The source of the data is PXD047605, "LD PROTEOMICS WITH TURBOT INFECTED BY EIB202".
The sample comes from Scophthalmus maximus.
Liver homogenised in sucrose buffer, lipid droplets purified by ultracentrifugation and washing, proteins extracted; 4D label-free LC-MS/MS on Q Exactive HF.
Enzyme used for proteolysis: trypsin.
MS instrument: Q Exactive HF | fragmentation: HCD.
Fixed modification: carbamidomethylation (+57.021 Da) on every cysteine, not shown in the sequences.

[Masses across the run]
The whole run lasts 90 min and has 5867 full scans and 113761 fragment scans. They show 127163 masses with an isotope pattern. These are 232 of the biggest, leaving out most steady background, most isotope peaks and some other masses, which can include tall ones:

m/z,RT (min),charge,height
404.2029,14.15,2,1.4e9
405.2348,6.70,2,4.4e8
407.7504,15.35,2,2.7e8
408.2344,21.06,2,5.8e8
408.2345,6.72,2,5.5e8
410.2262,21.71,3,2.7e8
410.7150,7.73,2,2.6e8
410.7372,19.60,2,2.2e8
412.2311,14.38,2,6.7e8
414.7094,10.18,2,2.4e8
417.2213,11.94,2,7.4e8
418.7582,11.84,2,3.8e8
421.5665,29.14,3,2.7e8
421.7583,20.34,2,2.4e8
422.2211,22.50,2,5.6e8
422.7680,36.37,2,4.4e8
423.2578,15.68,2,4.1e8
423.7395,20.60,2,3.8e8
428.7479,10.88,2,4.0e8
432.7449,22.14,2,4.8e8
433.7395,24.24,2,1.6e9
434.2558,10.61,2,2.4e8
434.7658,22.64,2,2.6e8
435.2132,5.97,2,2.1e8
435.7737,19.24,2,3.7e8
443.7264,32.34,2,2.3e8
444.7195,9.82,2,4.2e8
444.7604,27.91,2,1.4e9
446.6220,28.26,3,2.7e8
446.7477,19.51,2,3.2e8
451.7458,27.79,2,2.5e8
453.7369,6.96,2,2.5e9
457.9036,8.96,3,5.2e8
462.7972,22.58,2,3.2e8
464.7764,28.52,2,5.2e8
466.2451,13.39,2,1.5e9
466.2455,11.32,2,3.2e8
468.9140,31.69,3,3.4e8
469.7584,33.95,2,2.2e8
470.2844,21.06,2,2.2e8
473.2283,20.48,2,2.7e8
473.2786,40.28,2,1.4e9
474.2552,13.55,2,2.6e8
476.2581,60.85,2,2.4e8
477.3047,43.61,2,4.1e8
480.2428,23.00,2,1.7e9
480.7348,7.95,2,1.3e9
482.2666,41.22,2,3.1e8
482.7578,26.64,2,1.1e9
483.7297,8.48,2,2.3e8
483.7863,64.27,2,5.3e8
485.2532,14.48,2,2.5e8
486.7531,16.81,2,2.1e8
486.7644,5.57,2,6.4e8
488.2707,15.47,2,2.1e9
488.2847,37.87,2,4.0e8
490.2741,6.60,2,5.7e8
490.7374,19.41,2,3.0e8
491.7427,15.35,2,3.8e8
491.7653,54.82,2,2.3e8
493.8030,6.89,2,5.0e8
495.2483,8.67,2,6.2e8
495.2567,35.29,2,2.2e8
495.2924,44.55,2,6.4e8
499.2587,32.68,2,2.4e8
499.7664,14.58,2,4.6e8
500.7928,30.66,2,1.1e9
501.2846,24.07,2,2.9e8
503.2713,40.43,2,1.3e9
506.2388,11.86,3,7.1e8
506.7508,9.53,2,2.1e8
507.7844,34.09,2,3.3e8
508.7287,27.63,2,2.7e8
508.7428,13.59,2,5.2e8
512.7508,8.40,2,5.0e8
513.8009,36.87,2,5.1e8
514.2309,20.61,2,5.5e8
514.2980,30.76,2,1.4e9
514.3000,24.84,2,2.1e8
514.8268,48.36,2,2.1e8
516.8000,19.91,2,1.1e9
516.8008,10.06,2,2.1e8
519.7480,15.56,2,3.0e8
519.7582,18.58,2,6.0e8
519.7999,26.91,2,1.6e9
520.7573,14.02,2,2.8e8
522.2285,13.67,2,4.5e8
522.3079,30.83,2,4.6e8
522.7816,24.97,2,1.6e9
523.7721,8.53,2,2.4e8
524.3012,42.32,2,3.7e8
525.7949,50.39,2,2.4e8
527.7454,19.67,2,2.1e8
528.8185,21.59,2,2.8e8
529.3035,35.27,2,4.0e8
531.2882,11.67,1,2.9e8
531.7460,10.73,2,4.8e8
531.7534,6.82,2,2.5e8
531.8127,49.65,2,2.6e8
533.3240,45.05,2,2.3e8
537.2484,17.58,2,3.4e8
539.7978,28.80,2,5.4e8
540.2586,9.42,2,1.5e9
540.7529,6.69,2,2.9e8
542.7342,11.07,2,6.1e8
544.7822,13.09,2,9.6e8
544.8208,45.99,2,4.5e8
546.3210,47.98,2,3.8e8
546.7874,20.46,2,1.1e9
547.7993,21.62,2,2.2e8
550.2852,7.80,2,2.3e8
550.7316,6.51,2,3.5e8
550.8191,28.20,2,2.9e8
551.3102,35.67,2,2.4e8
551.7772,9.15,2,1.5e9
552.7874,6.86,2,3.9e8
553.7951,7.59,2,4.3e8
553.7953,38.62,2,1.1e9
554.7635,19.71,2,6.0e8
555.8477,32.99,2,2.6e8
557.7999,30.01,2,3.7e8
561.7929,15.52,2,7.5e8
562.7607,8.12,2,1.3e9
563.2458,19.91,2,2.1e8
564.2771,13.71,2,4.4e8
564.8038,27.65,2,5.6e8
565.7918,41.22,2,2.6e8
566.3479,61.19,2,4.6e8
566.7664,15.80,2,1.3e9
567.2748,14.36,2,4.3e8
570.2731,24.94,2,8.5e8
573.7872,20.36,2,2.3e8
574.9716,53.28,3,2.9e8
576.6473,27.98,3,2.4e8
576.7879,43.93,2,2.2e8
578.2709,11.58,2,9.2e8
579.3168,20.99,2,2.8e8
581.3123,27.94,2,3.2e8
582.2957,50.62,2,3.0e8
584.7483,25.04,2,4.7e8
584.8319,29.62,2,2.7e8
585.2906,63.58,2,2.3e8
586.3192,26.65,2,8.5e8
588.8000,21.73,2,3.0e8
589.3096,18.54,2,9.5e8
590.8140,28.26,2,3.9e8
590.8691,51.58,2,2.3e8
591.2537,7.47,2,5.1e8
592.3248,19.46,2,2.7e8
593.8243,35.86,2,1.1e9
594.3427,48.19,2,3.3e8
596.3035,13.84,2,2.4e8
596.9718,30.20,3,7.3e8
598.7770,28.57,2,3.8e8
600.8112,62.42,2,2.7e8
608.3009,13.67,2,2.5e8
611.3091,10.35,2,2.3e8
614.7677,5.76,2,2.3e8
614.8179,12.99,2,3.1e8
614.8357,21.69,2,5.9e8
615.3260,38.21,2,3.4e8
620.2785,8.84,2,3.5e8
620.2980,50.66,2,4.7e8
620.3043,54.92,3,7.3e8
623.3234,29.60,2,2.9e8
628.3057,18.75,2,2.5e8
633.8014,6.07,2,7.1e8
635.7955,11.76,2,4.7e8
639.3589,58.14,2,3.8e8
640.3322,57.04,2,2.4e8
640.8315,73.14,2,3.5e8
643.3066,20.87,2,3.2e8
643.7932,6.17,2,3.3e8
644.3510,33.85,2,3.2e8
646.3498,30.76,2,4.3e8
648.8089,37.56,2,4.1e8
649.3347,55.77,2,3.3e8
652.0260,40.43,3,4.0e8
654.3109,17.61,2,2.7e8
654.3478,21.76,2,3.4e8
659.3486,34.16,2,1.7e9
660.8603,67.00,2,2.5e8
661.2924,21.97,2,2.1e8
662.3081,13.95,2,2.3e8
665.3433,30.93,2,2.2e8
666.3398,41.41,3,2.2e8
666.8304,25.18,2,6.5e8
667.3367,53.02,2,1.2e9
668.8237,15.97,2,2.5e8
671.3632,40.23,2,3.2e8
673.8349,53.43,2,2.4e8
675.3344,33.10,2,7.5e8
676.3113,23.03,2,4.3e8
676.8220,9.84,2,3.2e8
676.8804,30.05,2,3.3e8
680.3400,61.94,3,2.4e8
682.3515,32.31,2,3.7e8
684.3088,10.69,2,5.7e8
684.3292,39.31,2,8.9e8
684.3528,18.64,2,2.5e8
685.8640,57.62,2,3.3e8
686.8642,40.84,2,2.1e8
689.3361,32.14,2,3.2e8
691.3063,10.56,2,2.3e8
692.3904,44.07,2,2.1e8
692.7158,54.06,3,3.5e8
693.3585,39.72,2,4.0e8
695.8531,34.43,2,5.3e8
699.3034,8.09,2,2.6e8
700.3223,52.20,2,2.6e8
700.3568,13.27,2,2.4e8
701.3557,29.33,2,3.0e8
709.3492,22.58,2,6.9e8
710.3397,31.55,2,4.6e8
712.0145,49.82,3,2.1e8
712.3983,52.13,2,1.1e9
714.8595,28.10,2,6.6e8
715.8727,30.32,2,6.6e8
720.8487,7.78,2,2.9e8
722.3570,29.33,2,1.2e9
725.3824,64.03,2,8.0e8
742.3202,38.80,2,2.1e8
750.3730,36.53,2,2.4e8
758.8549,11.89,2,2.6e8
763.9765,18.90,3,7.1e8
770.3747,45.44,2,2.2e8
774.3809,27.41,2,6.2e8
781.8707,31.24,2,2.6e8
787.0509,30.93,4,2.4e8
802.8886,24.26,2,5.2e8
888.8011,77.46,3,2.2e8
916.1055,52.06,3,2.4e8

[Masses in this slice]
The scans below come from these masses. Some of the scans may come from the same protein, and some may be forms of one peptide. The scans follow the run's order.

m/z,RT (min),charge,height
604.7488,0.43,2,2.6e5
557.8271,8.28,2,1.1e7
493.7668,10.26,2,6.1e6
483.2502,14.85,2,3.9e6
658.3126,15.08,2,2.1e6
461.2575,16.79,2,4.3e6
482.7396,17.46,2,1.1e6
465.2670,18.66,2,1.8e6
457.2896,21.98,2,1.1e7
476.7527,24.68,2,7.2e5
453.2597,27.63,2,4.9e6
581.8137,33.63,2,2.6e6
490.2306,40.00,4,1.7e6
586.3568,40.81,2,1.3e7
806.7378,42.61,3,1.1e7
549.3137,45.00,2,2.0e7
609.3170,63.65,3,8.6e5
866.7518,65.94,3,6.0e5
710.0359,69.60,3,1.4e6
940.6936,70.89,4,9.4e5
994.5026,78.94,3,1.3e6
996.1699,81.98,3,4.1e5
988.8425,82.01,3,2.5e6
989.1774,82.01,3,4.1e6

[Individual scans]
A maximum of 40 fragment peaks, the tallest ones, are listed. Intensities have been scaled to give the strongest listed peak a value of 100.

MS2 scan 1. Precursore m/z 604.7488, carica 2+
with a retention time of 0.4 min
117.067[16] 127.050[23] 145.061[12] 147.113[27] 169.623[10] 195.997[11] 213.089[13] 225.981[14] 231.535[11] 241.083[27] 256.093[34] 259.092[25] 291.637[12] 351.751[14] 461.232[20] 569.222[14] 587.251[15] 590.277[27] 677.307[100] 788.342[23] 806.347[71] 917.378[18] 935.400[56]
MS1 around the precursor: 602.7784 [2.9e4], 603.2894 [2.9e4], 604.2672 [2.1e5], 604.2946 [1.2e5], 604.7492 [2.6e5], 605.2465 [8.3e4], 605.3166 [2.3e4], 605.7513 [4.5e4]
First choice: GSEEESEDQAK
Conf.: firm
Competing matches: none
Protein: Activated leukocyte cell adhesion molecule a (LOC118300154, A0A8D2ZPE3)
Ion assignments: {"117.067": "a2", "127.050": "b2-H2O", "145.061": "b2", "147.113": "y1", "241.083": "int. EE-H2O", "256.093": "b3-H2O", "259.092": "int. EE", "461.232": "y4", "590.277": "y5", "677.307": "y6", "788.342": "y7-H2O", "806.347": "y7", "917.378": "y8-H2O", "935.400": "y8"}

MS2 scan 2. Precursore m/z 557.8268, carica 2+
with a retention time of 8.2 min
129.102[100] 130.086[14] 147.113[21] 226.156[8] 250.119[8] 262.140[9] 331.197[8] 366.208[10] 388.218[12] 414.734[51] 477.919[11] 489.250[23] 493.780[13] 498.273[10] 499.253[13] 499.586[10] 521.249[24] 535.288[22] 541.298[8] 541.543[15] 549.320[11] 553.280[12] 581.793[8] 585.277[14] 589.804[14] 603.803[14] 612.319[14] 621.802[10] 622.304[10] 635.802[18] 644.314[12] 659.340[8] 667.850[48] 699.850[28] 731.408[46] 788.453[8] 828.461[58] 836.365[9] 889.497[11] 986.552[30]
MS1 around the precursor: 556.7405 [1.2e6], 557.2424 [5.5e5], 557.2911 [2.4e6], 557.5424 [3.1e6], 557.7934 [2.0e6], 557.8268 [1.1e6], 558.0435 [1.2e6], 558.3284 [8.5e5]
First choice: KPTSVQVLDK
Conf.: firm
Competing matches: none
Protein: Activated leukocyte cell adhesion molecule a (LOC118300154, A0A8D2ZPE3)
Ion assignments: {"129.102": "y1-H2O", "130.086": "y1-NH3", "147.113": "y1", "226.156": "b2", "262.140": "y2", "493.780": "y9²⁺", "549.320": "prec-NH3²⁺", "788.453": "y7", "889.497": "y8", "986.552": "y9"}

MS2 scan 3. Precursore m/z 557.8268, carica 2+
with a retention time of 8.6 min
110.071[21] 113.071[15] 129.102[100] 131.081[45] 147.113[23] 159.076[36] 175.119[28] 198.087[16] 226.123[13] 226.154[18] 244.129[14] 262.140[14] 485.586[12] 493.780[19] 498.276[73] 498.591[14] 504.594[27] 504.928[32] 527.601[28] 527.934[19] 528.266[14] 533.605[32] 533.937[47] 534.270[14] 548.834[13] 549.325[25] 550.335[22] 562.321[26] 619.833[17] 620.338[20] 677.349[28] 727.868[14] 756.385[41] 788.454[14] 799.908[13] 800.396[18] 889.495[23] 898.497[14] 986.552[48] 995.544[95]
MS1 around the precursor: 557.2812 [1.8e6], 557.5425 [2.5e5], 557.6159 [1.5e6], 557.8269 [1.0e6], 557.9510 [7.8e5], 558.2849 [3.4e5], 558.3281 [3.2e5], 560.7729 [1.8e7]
Same precursor as scan 2 and at about the same time. Shared peaks include that scan's b2, y1, y2, y7, y8, y9 and y9²⁺.
First choice: KPTSVQVLDK
Conf.: firm
Competing matches: none
Protein: Activated leukocyte cell adhesion molecule a (LOC118300154, A0A8D2ZPE3)
Ion assignments: {"129.102": "y1-H2O", "147.113": "y1", "226.154": "b2", "244.129": "y2-H2O", "262.140": "y2", "493.780": "y9²⁺", "788.454": "y7", "889.495": "y8", "986.552": "y9"}

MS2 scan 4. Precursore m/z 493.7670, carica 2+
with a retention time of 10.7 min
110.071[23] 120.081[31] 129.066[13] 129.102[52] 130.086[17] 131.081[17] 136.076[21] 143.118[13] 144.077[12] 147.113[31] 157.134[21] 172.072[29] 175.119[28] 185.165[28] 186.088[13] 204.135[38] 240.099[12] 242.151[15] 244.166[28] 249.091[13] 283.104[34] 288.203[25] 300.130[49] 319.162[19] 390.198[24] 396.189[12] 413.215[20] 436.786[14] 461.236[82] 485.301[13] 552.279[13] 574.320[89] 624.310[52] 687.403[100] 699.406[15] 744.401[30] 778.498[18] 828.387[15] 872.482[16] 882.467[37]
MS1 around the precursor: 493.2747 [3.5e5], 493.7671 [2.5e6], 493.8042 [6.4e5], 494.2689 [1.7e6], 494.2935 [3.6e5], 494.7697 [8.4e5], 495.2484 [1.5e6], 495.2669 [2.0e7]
First choice: NGQLLAADGK
Conf.: firm
Competing matches: none
Protein: Activated leukocyte cell adhesion molecule a (LOC118300154, A0A8D2ZPE3)
Ion assignments: {"129.102": "y1-H2O", "130.086": "y1-NH3", "144.077": "a2", "147.113": "y1", "172.072": "b2", "186.088": "int. GQ", "204.135": "y2", "242.151": "int. QL", "283.104": "b3-NH3", "300.130": "b3", "319.162": "y3", "390.198": "y4", "396.189": "b4-NH3", "413.215": "b4", "461.236": "y5", "574.320": "y6", "687.403": "y7", "872.482": "y9"}

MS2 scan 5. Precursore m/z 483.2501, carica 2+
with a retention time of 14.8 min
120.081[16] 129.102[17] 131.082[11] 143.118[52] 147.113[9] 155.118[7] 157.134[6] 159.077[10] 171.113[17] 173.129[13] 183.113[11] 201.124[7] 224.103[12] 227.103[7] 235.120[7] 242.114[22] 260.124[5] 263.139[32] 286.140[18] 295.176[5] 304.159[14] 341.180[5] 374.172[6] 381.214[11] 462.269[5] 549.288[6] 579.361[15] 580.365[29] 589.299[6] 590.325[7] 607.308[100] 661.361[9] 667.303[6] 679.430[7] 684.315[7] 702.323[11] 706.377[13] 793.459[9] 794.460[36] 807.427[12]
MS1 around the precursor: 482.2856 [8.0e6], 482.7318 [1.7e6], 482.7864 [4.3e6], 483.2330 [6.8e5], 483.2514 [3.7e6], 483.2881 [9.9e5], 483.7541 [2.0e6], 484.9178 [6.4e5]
First choice: ASTVPEFSK
Conf.: firm
Competing matches: none
Protein: Activated leukocyte cell adhesion molecule a (LOC118300154, A0A8D2ZPE3)
Ion assignments: {"120.081": "immonium F", "129.102": "y1-H2O", "131.082": "a2", "147.113": "y1", "159.077": "b2", "242.114": "b3-H2O", "260.124": "b3", "304.159": "y5²⁺", "341.180": "b4-H2O", "374.172": "int. PEF", "381.214": "y3", "589.299": "y5-H2O", "607.308": "y5", "706.377": "y6", "807.427": "y7"}

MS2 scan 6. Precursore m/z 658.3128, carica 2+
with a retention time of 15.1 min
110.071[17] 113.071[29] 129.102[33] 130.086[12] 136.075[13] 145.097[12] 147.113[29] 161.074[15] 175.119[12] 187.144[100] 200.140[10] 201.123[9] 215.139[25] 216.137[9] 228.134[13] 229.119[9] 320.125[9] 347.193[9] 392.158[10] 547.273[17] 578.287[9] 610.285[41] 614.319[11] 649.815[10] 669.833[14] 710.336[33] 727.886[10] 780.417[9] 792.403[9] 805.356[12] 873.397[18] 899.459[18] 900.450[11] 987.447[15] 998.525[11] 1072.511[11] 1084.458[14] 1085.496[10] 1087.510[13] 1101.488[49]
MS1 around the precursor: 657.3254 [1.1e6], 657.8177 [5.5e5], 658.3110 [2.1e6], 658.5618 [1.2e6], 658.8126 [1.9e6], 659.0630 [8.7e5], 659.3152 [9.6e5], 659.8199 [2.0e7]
First choice: TLNNYYAEAEK
Conf.: firm
Competing matches: none
Protein: Phosphatidylinositol 4-kinase type 2 (F2P81_010573, A0A6A4SY97)
Ion assignments: {"129.102": "y1-H2O", "130.086": "y1-NH3", "136.075": "immonium Y", "147.113": "y1", "187.144": "a2", "200.140": "int. LN-CO", "215.139": "b2", "228.134": "int. LN", "347.193": "y3", "392.158": "int. NNY", "547.273": "y5", "710.336": "y6", "873.397": "y7", "987.447": "y8", "1084.458": "y9-NH3", "1101.488": "y9"}

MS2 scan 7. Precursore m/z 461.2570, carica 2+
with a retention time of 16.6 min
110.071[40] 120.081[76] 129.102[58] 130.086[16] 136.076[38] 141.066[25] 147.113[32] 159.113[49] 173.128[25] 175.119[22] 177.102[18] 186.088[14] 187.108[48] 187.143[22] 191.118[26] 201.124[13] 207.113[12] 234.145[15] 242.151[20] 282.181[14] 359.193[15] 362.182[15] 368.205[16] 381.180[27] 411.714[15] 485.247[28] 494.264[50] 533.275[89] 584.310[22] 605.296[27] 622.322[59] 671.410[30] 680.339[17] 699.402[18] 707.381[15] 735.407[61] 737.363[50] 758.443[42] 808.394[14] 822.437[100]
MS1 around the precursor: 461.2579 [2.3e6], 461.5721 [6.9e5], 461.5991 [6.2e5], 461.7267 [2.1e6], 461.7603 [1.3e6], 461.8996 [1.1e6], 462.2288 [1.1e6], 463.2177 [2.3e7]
First choice: VSLQIM(ox)SK
Conf.: firm
Competing matches: none
Protein: Activated leukocyte cell adhesion molecule a (LOC118300154, A0A8D2ZPE3)
Ion assignments: {"129.102": "y1-H2O", "130.086": "y1-NH3", "147.113": "y1", "159.113": "a2", "187.108": "b2", "234.145": "y2", "282.181": "b3-H2O", "368.205": "y6²⁺", "381.180": "y3", "494.264": "y4", "605.296": "y5-NH3", "622.322": "y5", "671.410": "y6-CH4SO", "735.407": "y6", "758.443": "y7-CH4SO", "822.437": "y7"}

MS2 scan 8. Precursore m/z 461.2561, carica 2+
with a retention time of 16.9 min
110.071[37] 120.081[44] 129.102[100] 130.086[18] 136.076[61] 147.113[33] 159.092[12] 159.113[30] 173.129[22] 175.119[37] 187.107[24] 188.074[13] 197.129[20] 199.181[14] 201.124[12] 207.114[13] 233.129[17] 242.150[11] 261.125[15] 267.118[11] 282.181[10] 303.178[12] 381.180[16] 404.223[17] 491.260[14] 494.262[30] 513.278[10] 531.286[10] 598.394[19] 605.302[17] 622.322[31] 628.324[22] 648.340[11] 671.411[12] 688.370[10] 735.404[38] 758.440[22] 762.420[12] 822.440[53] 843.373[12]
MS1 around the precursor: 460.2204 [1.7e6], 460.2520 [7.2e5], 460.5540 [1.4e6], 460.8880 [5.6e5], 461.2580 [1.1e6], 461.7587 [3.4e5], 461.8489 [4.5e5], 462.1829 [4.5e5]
Same precursor as scan 7 and at about the same time. Shared peaks include that scan's b2, y1, y3, y4, y5, y6 and y7.
First choice: VSLQIM(ox)SK
Conf.: firm
Competing matches: none
Protein: Activated leukocyte cell adhesion molecule a (LOC118300154, A0A8D2ZPE3)
Ion assignments: {"129.102": "y1-H2O", "130.086": "y1-NH3", "147.113": "y1", "159.113": "a2", "187.107": "b2", "282.181": "b3-H2O", "381.180": "y3", "494.262": "y4", "605.302": "y5-NH3", "622.322": "y5", "671.411": "y6-CH4SO", "688.370": "b6", "735.404": "y6", "758.440": "y7-CH4SO", "822.440": "y7"}

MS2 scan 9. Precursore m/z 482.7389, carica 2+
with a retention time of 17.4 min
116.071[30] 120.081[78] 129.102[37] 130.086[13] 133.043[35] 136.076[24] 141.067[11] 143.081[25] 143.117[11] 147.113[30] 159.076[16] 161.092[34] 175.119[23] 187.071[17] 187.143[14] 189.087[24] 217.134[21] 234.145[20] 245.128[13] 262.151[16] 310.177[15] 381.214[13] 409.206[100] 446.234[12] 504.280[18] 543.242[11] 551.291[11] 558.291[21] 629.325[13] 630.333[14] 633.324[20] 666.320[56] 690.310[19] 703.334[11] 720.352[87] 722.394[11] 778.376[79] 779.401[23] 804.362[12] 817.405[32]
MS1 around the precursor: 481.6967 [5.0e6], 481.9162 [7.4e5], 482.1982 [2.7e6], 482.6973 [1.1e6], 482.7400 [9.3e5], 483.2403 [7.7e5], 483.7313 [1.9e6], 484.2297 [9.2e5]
First choice: FPSELESR
Conf.: firm
Competing matches: none
Protein: Phosphatidylinositol 4-kinase type 2 (F2P81_010573, A0A6A4SY97)
Ion assignments: {"120.081": "immonium F", "175.119": "y1", "217.134": "a2", "245.128": "b2", "262.151": "y2", "409.206": "y7²⁺", "504.280": "y4", "633.324": "y5", "703.334": "b6", "720.352": "y6", "817.405": "y7"}

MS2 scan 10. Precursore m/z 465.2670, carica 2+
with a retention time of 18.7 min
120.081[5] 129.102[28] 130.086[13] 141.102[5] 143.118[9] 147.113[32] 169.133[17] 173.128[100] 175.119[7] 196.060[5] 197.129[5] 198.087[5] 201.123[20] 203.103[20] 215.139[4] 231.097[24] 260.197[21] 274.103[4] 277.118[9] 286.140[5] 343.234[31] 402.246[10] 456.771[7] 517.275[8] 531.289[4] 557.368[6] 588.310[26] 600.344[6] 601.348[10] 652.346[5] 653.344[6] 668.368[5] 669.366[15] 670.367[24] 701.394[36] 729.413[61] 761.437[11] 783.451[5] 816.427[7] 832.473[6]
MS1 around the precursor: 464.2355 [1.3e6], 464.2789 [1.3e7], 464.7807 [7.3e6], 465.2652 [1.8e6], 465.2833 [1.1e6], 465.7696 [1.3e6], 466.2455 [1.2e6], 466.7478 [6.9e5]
First choice: TVGDTLPVK
Conf.: firm
Competing matches: none
Protein: Activated leukocyte cell adhesion molecule a (LOC118300154, A0A8D2ZPE3)
Ion assignments: {"129.102": "y1-H2O", "130.086": "y1-NH3", "147.113": "y1", "169.133": "int. PV-CO", "173.128": "a2", "197.129": "int. PV", "201.123": "b2", "215.139": "int. TL", "274.103": "int. GDT", "343.234": "y3", "557.368": "y5", "729.413": "y7"}
Likely also present: TEIADLNR (2+), giving y1 175.119, b2 231.097, y3 402.246, y4 517.275, y5 588.310, y6 701.394

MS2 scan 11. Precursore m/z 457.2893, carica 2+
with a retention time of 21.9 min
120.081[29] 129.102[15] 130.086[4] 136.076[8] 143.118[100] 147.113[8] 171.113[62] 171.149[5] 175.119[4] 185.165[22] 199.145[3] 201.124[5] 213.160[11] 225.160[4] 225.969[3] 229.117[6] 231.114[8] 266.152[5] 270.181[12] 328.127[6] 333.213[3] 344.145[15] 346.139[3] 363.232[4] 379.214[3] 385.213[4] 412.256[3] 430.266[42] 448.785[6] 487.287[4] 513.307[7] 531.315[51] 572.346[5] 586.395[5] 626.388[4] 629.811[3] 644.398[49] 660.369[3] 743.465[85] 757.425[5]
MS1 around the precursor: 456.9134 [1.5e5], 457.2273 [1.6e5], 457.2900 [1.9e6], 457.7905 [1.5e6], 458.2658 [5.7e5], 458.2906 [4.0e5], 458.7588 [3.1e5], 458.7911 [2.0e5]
First choice: AVVITPSVK
Conf.: firm
Competing matches: none
Protein: Activated leukocyte cell adhesion molecule a (LOC118300154, A0A8D2ZPE3)
Ion assignments: {"129.102": "y1-H2O", "130.086": "y1-NH3", "143.118": "a2", "147.113": "y1", "171.113": "b2", "171.149": "int. VV-CO", "185.165": "int. VI-CO", "199.145": "int. VV", "213.160": "int. VI", "270.181": "b3", "333.213": "y3", "363.232": "y7-H2O²⁺", "412.256": "y4-H2O", "430.266": "y4", "513.307": "y5-H2O", "531.315": "y5", "626.388": "y6-H2O", "644.398": "y6", "743.465": "y7"}

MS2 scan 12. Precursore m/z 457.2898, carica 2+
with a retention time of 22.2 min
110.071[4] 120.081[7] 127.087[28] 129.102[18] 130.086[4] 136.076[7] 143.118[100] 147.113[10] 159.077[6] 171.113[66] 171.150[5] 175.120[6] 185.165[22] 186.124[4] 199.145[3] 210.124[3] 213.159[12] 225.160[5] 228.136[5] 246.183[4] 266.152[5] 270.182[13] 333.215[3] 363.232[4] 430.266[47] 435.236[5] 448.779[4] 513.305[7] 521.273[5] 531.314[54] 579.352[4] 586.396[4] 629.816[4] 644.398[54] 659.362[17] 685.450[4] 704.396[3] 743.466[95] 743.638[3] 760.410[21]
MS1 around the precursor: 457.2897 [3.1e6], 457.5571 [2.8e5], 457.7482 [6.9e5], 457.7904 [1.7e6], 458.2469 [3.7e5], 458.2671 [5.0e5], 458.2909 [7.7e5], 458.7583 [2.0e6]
The same precursor as scan 11 and at about the same time. Recurring here: scan 11's b2, b3, y1, y3, y4, y5, y6 and y7.
First choice: AVVITPSVK
Conf.: firm
Competing matches: none
Protein: Activated leukocyte cell adhesion molecule a (LOC118300154, A0A8D2ZPE3)
Ion assignments: {"129.102": "y1-H2O", "130.086": "y1-NH3", "143.118": "a2", "147.113": "y1", "171.113": "b2", "171.150": "int. VV-CO", "185.165": "int. VI-CO", "199.145": "int. VV", "213.159": "int. VI", "246.183": "y2", "270.182": "b3", "333.215": "y3", "363.232": "y7-H2O²⁺", "430.266": "y4", "448.779": "prec-NH3²⁺", "513.305": "y5-H2O", "531.314": "y5", "644.398": "y6", "743.466": "y7"}

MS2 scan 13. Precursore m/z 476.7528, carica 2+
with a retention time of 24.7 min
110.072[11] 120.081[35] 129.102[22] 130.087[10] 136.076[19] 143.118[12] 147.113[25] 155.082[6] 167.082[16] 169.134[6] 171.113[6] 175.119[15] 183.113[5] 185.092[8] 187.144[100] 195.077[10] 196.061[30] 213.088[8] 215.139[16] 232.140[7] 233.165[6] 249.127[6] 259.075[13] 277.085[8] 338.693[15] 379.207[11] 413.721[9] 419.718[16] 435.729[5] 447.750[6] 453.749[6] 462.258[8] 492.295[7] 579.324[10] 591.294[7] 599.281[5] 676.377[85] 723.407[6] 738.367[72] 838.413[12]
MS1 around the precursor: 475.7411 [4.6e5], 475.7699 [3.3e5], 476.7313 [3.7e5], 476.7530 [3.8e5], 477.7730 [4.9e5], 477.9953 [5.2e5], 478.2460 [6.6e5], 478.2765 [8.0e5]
First choice: TLFEDTVK
Conf.: good
Competing matches: none
Protein: Phosphatidylinositol 4-kinase type 2 (F2P81_010573, A0A6A4SY97)
Ion assignments: {"120.081": "immonium F", "129.102": "y1-H2O", "130.087": "y1-NH3", "147.113": "y1", "187.144": "a2", "215.139": "b2", "462.258": "y4", "591.294": "y5", "738.367": "y6"}
Likely also present: EM(ox)PSLFGR (2+), giving y1 175.119, y2 232.140, b2 277.085, y3 379.207, y4 492.295, y5 579.324, y6 676.377

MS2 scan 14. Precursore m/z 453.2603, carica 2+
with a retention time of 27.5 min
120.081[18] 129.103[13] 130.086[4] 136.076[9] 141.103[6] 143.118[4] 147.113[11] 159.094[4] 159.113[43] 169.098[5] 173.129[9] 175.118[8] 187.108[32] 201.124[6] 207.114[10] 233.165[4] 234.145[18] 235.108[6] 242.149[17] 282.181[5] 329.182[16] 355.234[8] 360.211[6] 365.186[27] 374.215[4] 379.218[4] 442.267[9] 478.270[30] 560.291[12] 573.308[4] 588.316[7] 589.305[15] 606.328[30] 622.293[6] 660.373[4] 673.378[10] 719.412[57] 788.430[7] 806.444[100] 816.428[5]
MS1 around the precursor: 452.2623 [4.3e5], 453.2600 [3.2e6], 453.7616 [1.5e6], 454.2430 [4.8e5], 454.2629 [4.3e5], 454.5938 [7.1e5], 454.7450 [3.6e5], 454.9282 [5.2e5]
Against scan 8, this peptide measures about 15.99 Da lighter. Recurring here: scan 8's b2 and y1. Shifted by that mass: that scan's y3 to 365.186, y4 to 478.270, y5 to 606.328, y6 to 719.412, y7 to 806.444.
First choice: VSLQIMSK
Conf.: firm
Competing matches: none
Protein: Activated leukocyte cell adhesion molecule a (LOC118300154, A0A8D2ZPE3)
Ion assignments: {"129.103": "y1-H2O", "130.086": "y1-NH3", "147.113": "y1", "159.113": "a2", "169.098": "b2-H2O", "173.129": "int. SL-CO", "187.108": "b2", "201.124": "int. SL", "234.145": "y2", "242.149": "int. LQ", "282.181": "b3-H2O", "329.182": "int. SLQ", "355.234": "int. LQI", "360.211": "y6²⁺", "365.186": "y3", "442.267": "int. SLQI", "478.270": "y4", "588.316": "y5-H2O", "589.305": "y5-NH3", "606.328": "y5", "719.412": "y6", "788.430": "y7-H2O", "806.444": "y7"}

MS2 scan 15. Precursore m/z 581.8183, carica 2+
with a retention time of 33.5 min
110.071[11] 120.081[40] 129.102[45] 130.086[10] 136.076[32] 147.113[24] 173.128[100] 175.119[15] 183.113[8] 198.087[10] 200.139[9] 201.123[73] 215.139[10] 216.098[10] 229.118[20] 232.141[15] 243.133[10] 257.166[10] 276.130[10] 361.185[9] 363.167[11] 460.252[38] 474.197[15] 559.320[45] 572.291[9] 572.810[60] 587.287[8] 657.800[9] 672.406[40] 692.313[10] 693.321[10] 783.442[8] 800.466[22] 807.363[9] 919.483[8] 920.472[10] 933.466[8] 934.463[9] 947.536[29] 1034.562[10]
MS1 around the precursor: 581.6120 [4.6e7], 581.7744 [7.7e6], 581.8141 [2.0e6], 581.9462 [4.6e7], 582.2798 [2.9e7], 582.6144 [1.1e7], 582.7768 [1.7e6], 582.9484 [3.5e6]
First choice: QSFQLVVEGR
Conf.: good
Competing matches: none
Protein: Activated leukocyte cell adhesion molecule a (LOC118300154, A0A8D2ZPE3)
Ion assignments: {"120.081": "immonium F", "175.119": "y1", "198.087": "b2-H2O", "201.123": "int. VE-CO", "216.098": "b2", "229.118": "int. VE", "232.141": "y2", "361.185": "y3", "363.167": "b3", "460.252": "y4", "474.197": "b4-NH3", "559.320": "y5", "572.810": "prec-H2O²⁺", "587.287": "b5-NH3", "672.406": "y6", "783.442": "y7-NH3", "800.466": "y7", "947.536": "y8", "1034.562": "y9"}

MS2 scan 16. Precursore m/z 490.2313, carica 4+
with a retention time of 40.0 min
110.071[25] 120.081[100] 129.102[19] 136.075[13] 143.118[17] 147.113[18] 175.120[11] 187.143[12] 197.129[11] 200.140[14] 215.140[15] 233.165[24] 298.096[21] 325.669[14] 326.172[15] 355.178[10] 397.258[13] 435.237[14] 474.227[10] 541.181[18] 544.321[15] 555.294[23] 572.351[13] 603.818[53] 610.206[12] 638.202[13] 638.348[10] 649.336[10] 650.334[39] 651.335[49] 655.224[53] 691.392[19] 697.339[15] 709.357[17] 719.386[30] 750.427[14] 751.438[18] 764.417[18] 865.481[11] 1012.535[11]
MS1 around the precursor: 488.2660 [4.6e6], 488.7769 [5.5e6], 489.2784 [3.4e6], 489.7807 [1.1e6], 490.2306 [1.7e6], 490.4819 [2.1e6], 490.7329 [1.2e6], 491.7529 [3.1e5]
First choice: CHADGNPPPSSFFFHIK
Conf.: firm
Competing matches: none
Protein: Activated leukocyte cell adhesion molecule a (LOC118300154, A0A8D2ZPE3)
Ion assignments: {"110.071": "immonium H", "120.081": "immonium F", "129.102": "y1-H2O", "147.113": "y1", "298.096": "b2", "397.258": "y3", "435.237": "y11³⁺", "541.181": "b5", "544.321": "y4", "555.294": "y9²⁺", "603.818": "y10²⁺", "638.202": "b6-NH3", "655.224": "b6", "691.392": "y5", "709.357": "y12²⁺", "1012.535": "y8"}

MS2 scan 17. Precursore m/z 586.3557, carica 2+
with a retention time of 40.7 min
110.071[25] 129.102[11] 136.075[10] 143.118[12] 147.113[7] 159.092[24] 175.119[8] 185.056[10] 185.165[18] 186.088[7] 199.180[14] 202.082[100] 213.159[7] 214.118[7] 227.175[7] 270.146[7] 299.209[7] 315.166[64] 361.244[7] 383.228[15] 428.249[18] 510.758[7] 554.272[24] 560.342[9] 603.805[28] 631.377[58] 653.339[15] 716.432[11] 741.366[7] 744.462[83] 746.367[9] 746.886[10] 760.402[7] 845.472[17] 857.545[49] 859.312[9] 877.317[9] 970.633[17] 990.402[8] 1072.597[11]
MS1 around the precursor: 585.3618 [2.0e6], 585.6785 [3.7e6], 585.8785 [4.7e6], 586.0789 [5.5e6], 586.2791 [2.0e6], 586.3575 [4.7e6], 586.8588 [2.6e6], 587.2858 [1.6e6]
First choice: SNLLIAQATLK
Conf.: firm
Competing matches: none
Protein: Activated leukocyte cell adhesion molecule a (LOC118300154, A0A8D2ZPE3)
Ion assignments: {"129.102": "y1-H2O", "147.113": "y1", "185.056": "b2-NH3", "199.180": "int. LL-CO", "202.082": "b2", "227.175": "int. LL", "315.166": "b3", "361.244": "y3", "428.249": "b4", "560.342": "y5", "631.377": "y6", "744.462": "y7", "857.545": "y8", "970.633": "y9"}
Likely also present: VGGLEEVTLVR (2+), giving y1 175.119, b3 214.118, y6 716.432, y7 845.472, y10 1072.597

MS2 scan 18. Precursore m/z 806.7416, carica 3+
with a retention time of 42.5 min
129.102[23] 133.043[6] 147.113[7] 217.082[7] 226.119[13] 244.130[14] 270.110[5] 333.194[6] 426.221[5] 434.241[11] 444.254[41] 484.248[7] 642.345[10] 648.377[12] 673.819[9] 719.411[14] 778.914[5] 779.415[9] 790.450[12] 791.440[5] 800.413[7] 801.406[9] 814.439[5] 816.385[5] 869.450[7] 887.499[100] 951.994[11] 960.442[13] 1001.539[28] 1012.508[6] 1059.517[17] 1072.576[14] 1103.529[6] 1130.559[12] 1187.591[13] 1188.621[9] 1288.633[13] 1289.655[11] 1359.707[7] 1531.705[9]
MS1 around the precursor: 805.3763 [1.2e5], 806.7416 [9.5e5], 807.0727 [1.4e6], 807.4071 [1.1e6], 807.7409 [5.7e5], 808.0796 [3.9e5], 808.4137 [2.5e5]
First choice: DKPTTVGTCVATDANPAATITWK
Conf.: firm
Competing matches: none
Protein: Activated leukocyte cell adhesion molecule a (LOC118300154, A0A8D2ZPE3)
Ion assignments: {"129.102": "y1-H2O", "133.043": "immonium C(cam)", "147.113": "y1", "217.082": "int. TD", "226.119": "b2-H2O", "244.130": "b2", "333.194": "y2", "434.241": "y3", "444.254": "y8²⁺", "642.345": "b6", "648.377": "y5", "673.819": "b13²⁺", "719.411": "y6", "790.450": "y7", "800.413": "b8", "887.499": "y8", "960.442": "b9", "1001.539": "y9", "1059.517": "b10", "1072.576": "y10", "1130.559": "b11", "1187.591": "y11", "1288.633": "y12", "1359.707": "y13", "1531.705": "b15"}

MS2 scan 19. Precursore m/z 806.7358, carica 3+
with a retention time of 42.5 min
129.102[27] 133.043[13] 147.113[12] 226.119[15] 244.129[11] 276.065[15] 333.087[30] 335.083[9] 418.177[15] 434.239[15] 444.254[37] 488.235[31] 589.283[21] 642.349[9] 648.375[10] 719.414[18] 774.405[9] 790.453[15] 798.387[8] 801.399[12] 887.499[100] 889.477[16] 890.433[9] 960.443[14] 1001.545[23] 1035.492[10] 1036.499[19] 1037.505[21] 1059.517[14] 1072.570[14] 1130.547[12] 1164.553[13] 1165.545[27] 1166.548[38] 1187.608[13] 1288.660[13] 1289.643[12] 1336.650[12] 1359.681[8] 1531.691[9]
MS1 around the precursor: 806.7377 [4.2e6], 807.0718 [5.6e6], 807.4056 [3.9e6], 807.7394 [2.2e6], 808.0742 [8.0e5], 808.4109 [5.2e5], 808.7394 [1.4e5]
The same precursor as scan 18 and at about the same time. The peaks in common include that scan's y7, y8, y8²⁺, y9, y10, y11, y12 and y13.
First choice: DKPTTVGTCVATDANPAATITWK
Conf.: firm
Competing matches: none
Protein: Activated leukocyte cell adhesion molecule a (LOC118300154, A0A8D2ZPE3)
Ion assignments: {"129.102": "y1-H2O", "133.043": "immonium C(cam)", "147.113": "y1", "226.119": "b2-H2O", "244.129": "b2", "418.177": "int. VGTC", "434.239": "y3", "444.254": "y8²⁺", "642.349": "b6", "648.375": "y5", "719.414": "y6", "790.453": "y7", "801.399": "y15-NH3²⁺", "887.499": "y8", "960.443": "b9", "1001.545": "y9", "1059.517": "b10", "1072.570": "y10", "1130.547": "b11", "1187.608": "y11", "1288.660": "y12", "1359.681": "y13", "1531.691": "b15"}

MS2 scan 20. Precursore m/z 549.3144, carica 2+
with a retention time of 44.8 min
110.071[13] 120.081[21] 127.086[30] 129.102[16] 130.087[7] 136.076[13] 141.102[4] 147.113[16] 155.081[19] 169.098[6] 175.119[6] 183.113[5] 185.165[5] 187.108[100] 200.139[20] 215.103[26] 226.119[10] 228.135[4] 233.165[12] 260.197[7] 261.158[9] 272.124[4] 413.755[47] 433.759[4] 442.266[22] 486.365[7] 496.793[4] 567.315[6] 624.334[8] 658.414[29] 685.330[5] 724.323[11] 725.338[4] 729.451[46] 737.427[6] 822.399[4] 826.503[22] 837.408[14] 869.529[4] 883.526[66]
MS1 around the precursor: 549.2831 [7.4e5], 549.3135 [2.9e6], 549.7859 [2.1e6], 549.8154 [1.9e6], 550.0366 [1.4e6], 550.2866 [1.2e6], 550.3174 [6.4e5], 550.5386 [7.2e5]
First choice: DVGPAGDLLIK
Conf.: firm
Competing matches: none
Protein: Activated leukocyte cell adhesion molecule a (LOC118300154, A0A8D2ZPE3)
Ion assignments: {"127.086": "int. GP-CO", "129.102": "y1-H2O", "130.087": "y1-NH3", "141.102": "int. PA-CO", "147.113": "y1", "155.081": "int. GP", "169.098": "int. PA", "187.108": "a2", "215.103": "b2", "226.119": "int. GPA", "260.197": "y2", "272.124": "b3", "413.755": "y8²⁺", "442.266": "y9²⁺", "486.365": "y4", "567.315": "int. PAGDLL", "658.414": "y6", "729.451": "y7", "826.503": "y8", "883.526": "y9"}

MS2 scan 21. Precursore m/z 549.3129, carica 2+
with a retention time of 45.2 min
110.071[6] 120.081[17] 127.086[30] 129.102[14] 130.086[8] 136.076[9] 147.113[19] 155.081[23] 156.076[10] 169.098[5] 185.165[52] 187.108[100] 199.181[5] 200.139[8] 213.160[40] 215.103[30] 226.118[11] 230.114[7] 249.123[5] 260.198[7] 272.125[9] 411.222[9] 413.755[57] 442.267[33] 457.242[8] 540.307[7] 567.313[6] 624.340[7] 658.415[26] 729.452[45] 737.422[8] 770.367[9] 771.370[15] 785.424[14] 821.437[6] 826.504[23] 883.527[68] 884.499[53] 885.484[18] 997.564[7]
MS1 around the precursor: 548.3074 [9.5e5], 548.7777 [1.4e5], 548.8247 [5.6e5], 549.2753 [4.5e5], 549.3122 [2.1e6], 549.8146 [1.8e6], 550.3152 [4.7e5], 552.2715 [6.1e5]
Same precursor as scan 20 and at about the same time. Shared peaks include scan 20's y1, y2, y6, y7, y8, y8²⁺, y9 and y9²⁺.
First choice: DVGPAGDLLIK
Conf.: firm
Competing matches: none
Protein: Activated leukocyte cell adhesion molecule a (LOC118300154, A0A8D2ZPE3)
Ion assignments: {"127.086": "int. GP-CO", "129.102": "y1-H2O", "130.086": "y1-NH3", "147.113": "y1", "155.081": "int. GP", "169.098": "int. PA", "187.108": "a2", "215.103": "b2", "226.118": "int. GPA", "260.198": "y2", "272.125": "b3", "413.755": "y8²⁺", "442.267": "y9²⁺", "540.307": "prec-H2O²⁺", "567.313": "int. PAGDLL", "658.415": "y6", "729.452": "y7", "826.504": "y8", "883.527": "y9"}

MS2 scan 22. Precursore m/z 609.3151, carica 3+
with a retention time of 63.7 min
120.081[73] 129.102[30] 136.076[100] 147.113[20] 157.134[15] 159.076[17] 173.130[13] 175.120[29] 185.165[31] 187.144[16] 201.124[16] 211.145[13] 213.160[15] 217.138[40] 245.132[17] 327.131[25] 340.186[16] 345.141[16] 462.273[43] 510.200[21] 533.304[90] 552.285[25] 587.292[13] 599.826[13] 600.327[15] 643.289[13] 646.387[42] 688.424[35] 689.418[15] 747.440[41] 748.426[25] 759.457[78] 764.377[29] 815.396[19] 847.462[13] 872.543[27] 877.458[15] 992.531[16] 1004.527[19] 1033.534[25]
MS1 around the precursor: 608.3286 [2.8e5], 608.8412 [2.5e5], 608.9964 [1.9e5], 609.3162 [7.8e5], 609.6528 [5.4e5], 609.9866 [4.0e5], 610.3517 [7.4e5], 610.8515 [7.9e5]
First choice: MLVENLDTYTLASISR
Conf.: firm
Competing matches: none
Protein: Activated leukocyte cell adhesion molecule a (LOC118300154, A0A8D2ZPE3)
Ion assignments: {"136.076": "immonium Y", "175.120": "y1", "217.138": "a2", "245.132": "b2", "462.273": "y4", "533.304": "y5", "587.292": "b5", "646.387": "y6", "747.440": "y7", "815.396": "b7"}

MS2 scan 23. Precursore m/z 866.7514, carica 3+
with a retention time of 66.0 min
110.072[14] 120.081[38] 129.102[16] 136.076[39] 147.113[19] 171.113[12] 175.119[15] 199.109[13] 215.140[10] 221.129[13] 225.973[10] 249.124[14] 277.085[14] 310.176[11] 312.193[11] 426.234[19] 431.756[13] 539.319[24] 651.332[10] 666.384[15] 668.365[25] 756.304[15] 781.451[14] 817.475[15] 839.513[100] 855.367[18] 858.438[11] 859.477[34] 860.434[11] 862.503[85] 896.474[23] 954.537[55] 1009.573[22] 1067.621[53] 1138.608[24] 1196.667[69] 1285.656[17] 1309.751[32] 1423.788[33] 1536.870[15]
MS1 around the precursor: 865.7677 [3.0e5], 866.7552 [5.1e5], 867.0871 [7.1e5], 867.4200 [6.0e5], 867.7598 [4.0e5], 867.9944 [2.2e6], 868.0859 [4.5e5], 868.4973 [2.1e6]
First choice: TFTCM(ox)VVSGSNLM(ox)EFPVSVAVYK
Conf.: good
Competing matches: none
Protein: Activated leukocyte cell adhesion molecule a (LOC118300154, A0A8D2ZPE3)
Ion assignments: {"120.081": "immonium F", "129.102": "y1-H2O", "136.076": "immonium Y", "147.113": "y1", "221.129": "a2", "249.124": "b2", "310.176": "y2", "431.756": "y8²⁺", "666.384": "y6", "756.304": "b6", "855.367": "b7", "862.503": "y8", "1009.573": "y9", "1138.608": "y10", "1285.656": "y11"}

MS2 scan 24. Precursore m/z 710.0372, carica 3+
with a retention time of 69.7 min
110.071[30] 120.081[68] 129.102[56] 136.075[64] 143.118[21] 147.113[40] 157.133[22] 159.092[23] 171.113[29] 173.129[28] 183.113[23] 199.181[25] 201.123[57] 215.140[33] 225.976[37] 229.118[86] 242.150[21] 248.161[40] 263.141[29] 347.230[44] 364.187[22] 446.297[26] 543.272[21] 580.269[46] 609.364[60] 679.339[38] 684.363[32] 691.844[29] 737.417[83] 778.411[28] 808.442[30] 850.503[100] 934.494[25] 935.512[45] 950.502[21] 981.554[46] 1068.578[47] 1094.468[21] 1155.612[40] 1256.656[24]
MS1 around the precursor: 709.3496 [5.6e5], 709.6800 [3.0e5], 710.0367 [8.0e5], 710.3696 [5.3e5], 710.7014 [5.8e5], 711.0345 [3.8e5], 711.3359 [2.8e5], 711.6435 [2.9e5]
First choice: LDPSTGLSTTSSMLQYVVTK
Conf.: good
Competing matches: none
Protein: Activated leukocyte cell adhesion molecule a (LOC118300154, A0A8D2ZPE3)
Ion assignments: {"129.102": "y1-H2O", "136.075": "immonium Y", "143.118": "int. GL-CO", "147.113": "y1", "171.113": "int. GL", "201.123": "a2", "215.140": "y4-NH3²⁺", "229.118": "b2", "242.150": "int. LQ", "248.161": "y2", "263.141": "int. YV", "347.230": "y3", "446.297": "y4", "609.364": "y5", "684.363": "b7", "737.417": "y6", "850.503": "y7", "950.502": "y18²⁺", "981.554": "y8", "1068.578": "y9", "1155.612": "y10", "1256.656": "y11"}

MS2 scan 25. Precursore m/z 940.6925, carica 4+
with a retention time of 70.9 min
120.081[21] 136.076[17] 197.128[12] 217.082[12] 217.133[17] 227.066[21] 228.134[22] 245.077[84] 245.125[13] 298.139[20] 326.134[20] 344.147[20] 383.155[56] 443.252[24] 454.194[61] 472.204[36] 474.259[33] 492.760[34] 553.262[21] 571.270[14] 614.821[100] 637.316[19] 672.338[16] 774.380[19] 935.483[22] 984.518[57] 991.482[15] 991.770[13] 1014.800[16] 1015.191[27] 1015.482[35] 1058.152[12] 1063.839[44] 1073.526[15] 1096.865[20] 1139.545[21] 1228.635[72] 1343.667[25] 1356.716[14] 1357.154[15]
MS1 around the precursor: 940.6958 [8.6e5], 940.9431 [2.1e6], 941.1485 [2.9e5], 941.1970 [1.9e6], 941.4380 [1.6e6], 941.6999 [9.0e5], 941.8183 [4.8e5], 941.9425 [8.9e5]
First choice: EDVGAVFACVSTHELTNQETDLDPFPIHYPTEK
Conf.: good
Competing matches: none
Protein: Activated leukocyte cell adhesion molecule a (LOC118300154, A0A8D2ZPE3)
Ion assignments: {"120.081": "immonium F", "136.076": "immonium Y", "217.082": "a2", "227.066": "b2-H2O", "228.134": "int. VGA", "245.077": "b2", "326.134": "b3-H2O", "344.147": "b3", "383.155": "b4-H2O", "454.194": "b5-H2O", "472.204": "b5", "474.259": "y4", "492.760": "y8²⁺", "553.262": "b6-H2O", "571.270": "b6", "614.821": "y10²⁺", "637.316": "y5", "672.338": "y11²⁺", "774.380": "y6", "984.518": "y8", "1014.800": "y26³⁺", "1063.839": "y27³⁺", "1096.865": "y28³⁺", "1139.545": "y30³⁺", "1228.635": "y10", "1343.667": "y11"}

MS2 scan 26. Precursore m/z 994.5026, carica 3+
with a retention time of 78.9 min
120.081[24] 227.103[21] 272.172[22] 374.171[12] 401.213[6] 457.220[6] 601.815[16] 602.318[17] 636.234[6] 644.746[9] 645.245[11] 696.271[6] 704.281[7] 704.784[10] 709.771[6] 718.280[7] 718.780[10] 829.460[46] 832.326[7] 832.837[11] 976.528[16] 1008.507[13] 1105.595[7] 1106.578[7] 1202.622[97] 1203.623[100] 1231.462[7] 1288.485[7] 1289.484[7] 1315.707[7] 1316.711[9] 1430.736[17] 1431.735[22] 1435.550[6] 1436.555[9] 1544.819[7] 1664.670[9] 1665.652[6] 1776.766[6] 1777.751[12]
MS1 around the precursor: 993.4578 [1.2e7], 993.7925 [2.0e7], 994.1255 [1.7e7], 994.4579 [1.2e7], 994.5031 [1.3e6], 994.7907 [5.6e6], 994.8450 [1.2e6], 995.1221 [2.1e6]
First choice: VTALYGETIVIPCN(deam)EGAALPEDLM(ox)FIK
Conf.: tentative
Competing matches: VTALYGETIVIPCNEGAALPEDLM(ox)FIK via the M+1 peak (speculative)
The extra dalton could be deamidation or an isotope peak.
Protein: Activated leukocyte cell adhesion molecule a (LOC118300154, A0A8D2ZPE3), if the peptide is right
Ion assignments for the first candidate: {"120.081": "immonium F", "1008.507": "y8", "1431.735": "y13-H2O"}

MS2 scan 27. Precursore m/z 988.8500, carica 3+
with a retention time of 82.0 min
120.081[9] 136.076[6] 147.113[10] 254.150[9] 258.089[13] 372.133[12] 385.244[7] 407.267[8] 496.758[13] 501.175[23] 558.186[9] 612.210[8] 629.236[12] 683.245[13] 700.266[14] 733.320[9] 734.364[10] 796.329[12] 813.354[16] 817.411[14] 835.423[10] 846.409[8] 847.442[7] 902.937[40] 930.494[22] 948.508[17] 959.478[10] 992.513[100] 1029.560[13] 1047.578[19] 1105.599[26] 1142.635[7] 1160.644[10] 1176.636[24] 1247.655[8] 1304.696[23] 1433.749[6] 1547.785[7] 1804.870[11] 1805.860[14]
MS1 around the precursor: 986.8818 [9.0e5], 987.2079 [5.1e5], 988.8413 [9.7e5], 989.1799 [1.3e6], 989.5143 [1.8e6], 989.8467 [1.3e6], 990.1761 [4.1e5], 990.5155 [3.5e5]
First choice: VTALYGETIVIPCNEGAALPEDLMFIK
Conf.: good
Competing matches: none
Protein: Activated leukocyte cell adhesion molecule a (LOC118300154, A0A8D2ZPE3)
Ion assignments: {"120.081": "immonium F", "136.076": "immonium Y", "147.113": "y1", "254.150": "b3-H2O", "372.133": "int. PCN", "385.244": "b4", "407.267": "y3", "496.758": "y8²⁺", "501.175": "int. PCNE", "629.236": "int. PCNEGA", "733.320": "int. PEDLMF", "734.364": "b7", "817.411": "b8-H2O", "835.423": "b8", "902.937": "y16²⁺", "930.494": "b9-H2O", "948.508": "b9", "959.478": "y17²⁺", "992.513": "y8", "1029.560": "b10-H2O", "1047.578": "b10", "1105.599": "y9", "1142.635": "b11-H2O", "1160.644": "b11", "1176.636": "y10", "1304.696": "y12", "1433.749": "y13", "1547.785": "y14", "1804.870": "y16", "1805.860": "y16 isotope"}

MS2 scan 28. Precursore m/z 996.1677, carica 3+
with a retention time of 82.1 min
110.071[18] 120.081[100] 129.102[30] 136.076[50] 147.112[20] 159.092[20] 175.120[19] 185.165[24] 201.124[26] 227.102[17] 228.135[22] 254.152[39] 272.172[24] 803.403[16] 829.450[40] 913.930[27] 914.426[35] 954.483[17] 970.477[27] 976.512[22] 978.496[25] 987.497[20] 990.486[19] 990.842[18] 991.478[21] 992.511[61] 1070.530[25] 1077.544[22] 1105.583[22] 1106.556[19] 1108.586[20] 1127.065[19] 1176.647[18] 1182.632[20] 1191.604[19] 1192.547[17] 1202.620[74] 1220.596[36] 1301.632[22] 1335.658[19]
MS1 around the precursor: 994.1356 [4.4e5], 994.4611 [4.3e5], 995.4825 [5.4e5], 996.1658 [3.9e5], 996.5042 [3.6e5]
First choice: VTALYGETIVIPCNEGAALPEDLMFIK with a sodium ion in place of a proton (+21.982 Da); the site is not settled
Conf.: tentative
Competing matches: none
Protein: Activated leukocyte cell adhesion molecule a (LOC118300154, A0A8D2ZPE3), if the peptide is right
Ion assignments: {"120.081": "immonium F", "129.102": "y1-H2O", "136.076": "immonium Y", "147.112": "y1", "201.124": "b2", "227.102": "int. PE", "254.152": "b3-H2O", "913.930": "y16²⁺", "914.426": "y16²⁺ isotope", "970.477": "y17²⁺", "990.486": "prec-NH3³⁺", "992.511": "y8", "1105.583": "y9", "1127.065": "y20²⁺", "1176.647": "y10", "1191.604": "y21²⁺", "1301.632": "y23²⁺"}

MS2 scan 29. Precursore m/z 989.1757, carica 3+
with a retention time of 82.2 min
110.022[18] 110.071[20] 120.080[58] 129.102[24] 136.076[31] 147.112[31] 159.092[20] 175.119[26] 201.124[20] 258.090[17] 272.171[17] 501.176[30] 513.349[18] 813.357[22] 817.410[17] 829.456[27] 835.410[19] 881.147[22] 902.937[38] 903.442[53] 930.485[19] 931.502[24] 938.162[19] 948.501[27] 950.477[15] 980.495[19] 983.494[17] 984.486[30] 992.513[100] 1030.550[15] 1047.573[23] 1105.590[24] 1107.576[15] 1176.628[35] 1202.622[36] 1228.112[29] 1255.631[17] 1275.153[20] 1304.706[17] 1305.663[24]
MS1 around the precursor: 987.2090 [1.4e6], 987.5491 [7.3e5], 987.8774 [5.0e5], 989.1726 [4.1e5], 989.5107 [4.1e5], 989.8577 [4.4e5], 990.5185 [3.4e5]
First choice: VTALYGETIVIPCNEGAALPEDLMFIK via the M+1 peak
Conf.: good
Competing matches: none
Protein: Activated leukocyte cell adhesion molecule a (LOC118300154, A0A8D2ZPE3)
Ion assignments: {"120.080": "immonium F", "129.102": "y1-H2O", "136.076": "immonium Y", "147.112": "y1", "201.124": "b2", "258.090": "int. PC", "501.176": "int. PCNE", "817.410": "b8-H2O", "835.410": "b8", "902.937": "y16²⁺", "903.442": "y16²⁺ isotope", "930.485": "b9-H2O", "948.501": "b9", "950.477": "y17-H2O²⁺", "992.513": "y8", "1047.573": "b10", "1105.590": "y9", "1107.576": "y20-NH3²⁺", "1176.628": "y10", "1304.706": "y12"}

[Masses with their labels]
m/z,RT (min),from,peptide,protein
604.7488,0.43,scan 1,GSEEESEDQAK,Activated leukocyte cell adhesion molecule a (A0A8D2ZPE3)
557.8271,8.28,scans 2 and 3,KPTSVQVLDK,Activated leukocyte cell adhesion molecule a (A0A8D2ZPE3)
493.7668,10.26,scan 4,NGQLLAADGK,Activated leukocyte cell adhesion molecule a (A0A8D2ZPE3)
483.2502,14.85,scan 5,ASTVPEFSK,Activated leukocyte cell adhesion molecule a (A0A8D2ZPE3)
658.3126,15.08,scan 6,TLNNYYAEAEK,Phosphatidylinositol 4-kinase type 2 (A0A6A4SY97)
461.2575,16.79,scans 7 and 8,VSLQIM(ox)SK,Activated leukocyte cell adhesion molecule a (A0A8D2ZPE3)
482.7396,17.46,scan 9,FPSELESR,Phosphatidylinositol 4-kinase type 2 (A0A6A4SY97)
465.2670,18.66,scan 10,TVGDTLPVK,Activated leukocyte cell adhesion molecule a (A0A8D2ZPE3)
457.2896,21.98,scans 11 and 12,AVVITPSVK,Activated leukocyte cell adhesion molecule a (A0A8D2ZPE3)
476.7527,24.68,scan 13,TLFEDTVK,Phosphatidylinositol 4-kinase type 2 (A0A6A4SY97)
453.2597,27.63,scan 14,VSLQIMSK,Activated leukocyte cell adhesion molecule a (A0A8D2ZPE3)
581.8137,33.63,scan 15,QSFQLVVEGR,Activated leukocyte cell adhesion molecule a (A0A8D2ZPE3)
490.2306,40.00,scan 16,CHADGNPPPSSFFFHIK,Activated leukocyte cell adhesion molecule a (A0A8D2ZPE3)
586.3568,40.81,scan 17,SNLLIAQATLK,Activated leukocyte cell adhesion molecule a (A0A8D2ZPE3)
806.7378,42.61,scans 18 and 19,DKPTTVGTCVATDANPAATITWK,Activated leukocyte cell adhesion molecule a (A0A8D2ZPE3)
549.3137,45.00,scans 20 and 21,DVGPAGDLLIK,Activated leukocyte cell adhesion molecule a (A0A8D2ZPE3)
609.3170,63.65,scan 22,MLVENLDTYTLASISR,Activated leukocyte cell adhesion molecule a (A0A8D2ZPE3)
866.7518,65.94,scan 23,TFTCM(ox)VVSGSNLM(ox)EFPVSVAVYK,Activated leukocyte cell adhesion molecule a (A0A8D2ZPE3)
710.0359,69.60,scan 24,LDPSTGLSTTSSMLQYVVTK,Activated leukocyte cell adhesion molecule a (A0A8D2ZPE3)
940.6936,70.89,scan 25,EDVGAVFACVSTHELTNQETDLDPFPIHYPTEK,Activated leukocyte cell adhesion molecule a (A0A8D2ZPE3)
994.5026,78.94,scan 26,VTALYGETIVIPCN(deam)EGAALPEDLM(ox)FIK (only a guess),"Activated leukocyte cell adhesion molecule a (A0A8D2ZPE3), if the peptide is right"
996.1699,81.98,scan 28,VTALYGETIVIPCNEGAALPEDLMFIK with a sodium ion in place of a proton (+21.982 Da) (unlocalised) (only a guess),"Activated leukocyte cell adhesion molecule a (A0A8D2ZPE3), if the peptide is right"
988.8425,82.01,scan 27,VTALYGETIVIPCNEGAALPEDLMFIK,Activated leukocyte cell adhesion molecule a (A0A8D2ZPE3)
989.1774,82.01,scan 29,VTALYGETIVIPCNEGAALPEDLMFIK via the M+1 peak,Activated leukocyte cell adhesion molecule a (A0A8D2ZPE3)

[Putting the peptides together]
- Scans 1, 2, 3, 4, 5, 7, 8, 10, 11, 12, 14, 15, 16, 17, 18, 19, 20, 21, 22, 23, 24, 25, 27 and 29: 17 peptides of Activated leukocyte cell adhesion molecule a (LOC118300154, A0A8D2ZPE3). These scans cover residues 101-127, 133-143, 168-178, 182-214, 221-243, 245-324, 337-353, 357-372, 412-420, 439-447, 469-478 and 568-578 of its 633 residues. Scans 26 and 28 may belong here too.
- Scans 6, 9 and 13: 3 peptides of Phosphatidylinositol 4-kinase type 2 (F2P81_010573, A0A6A4SY97). These scans cover residues 731-738 and 742-760 of its 888 residues.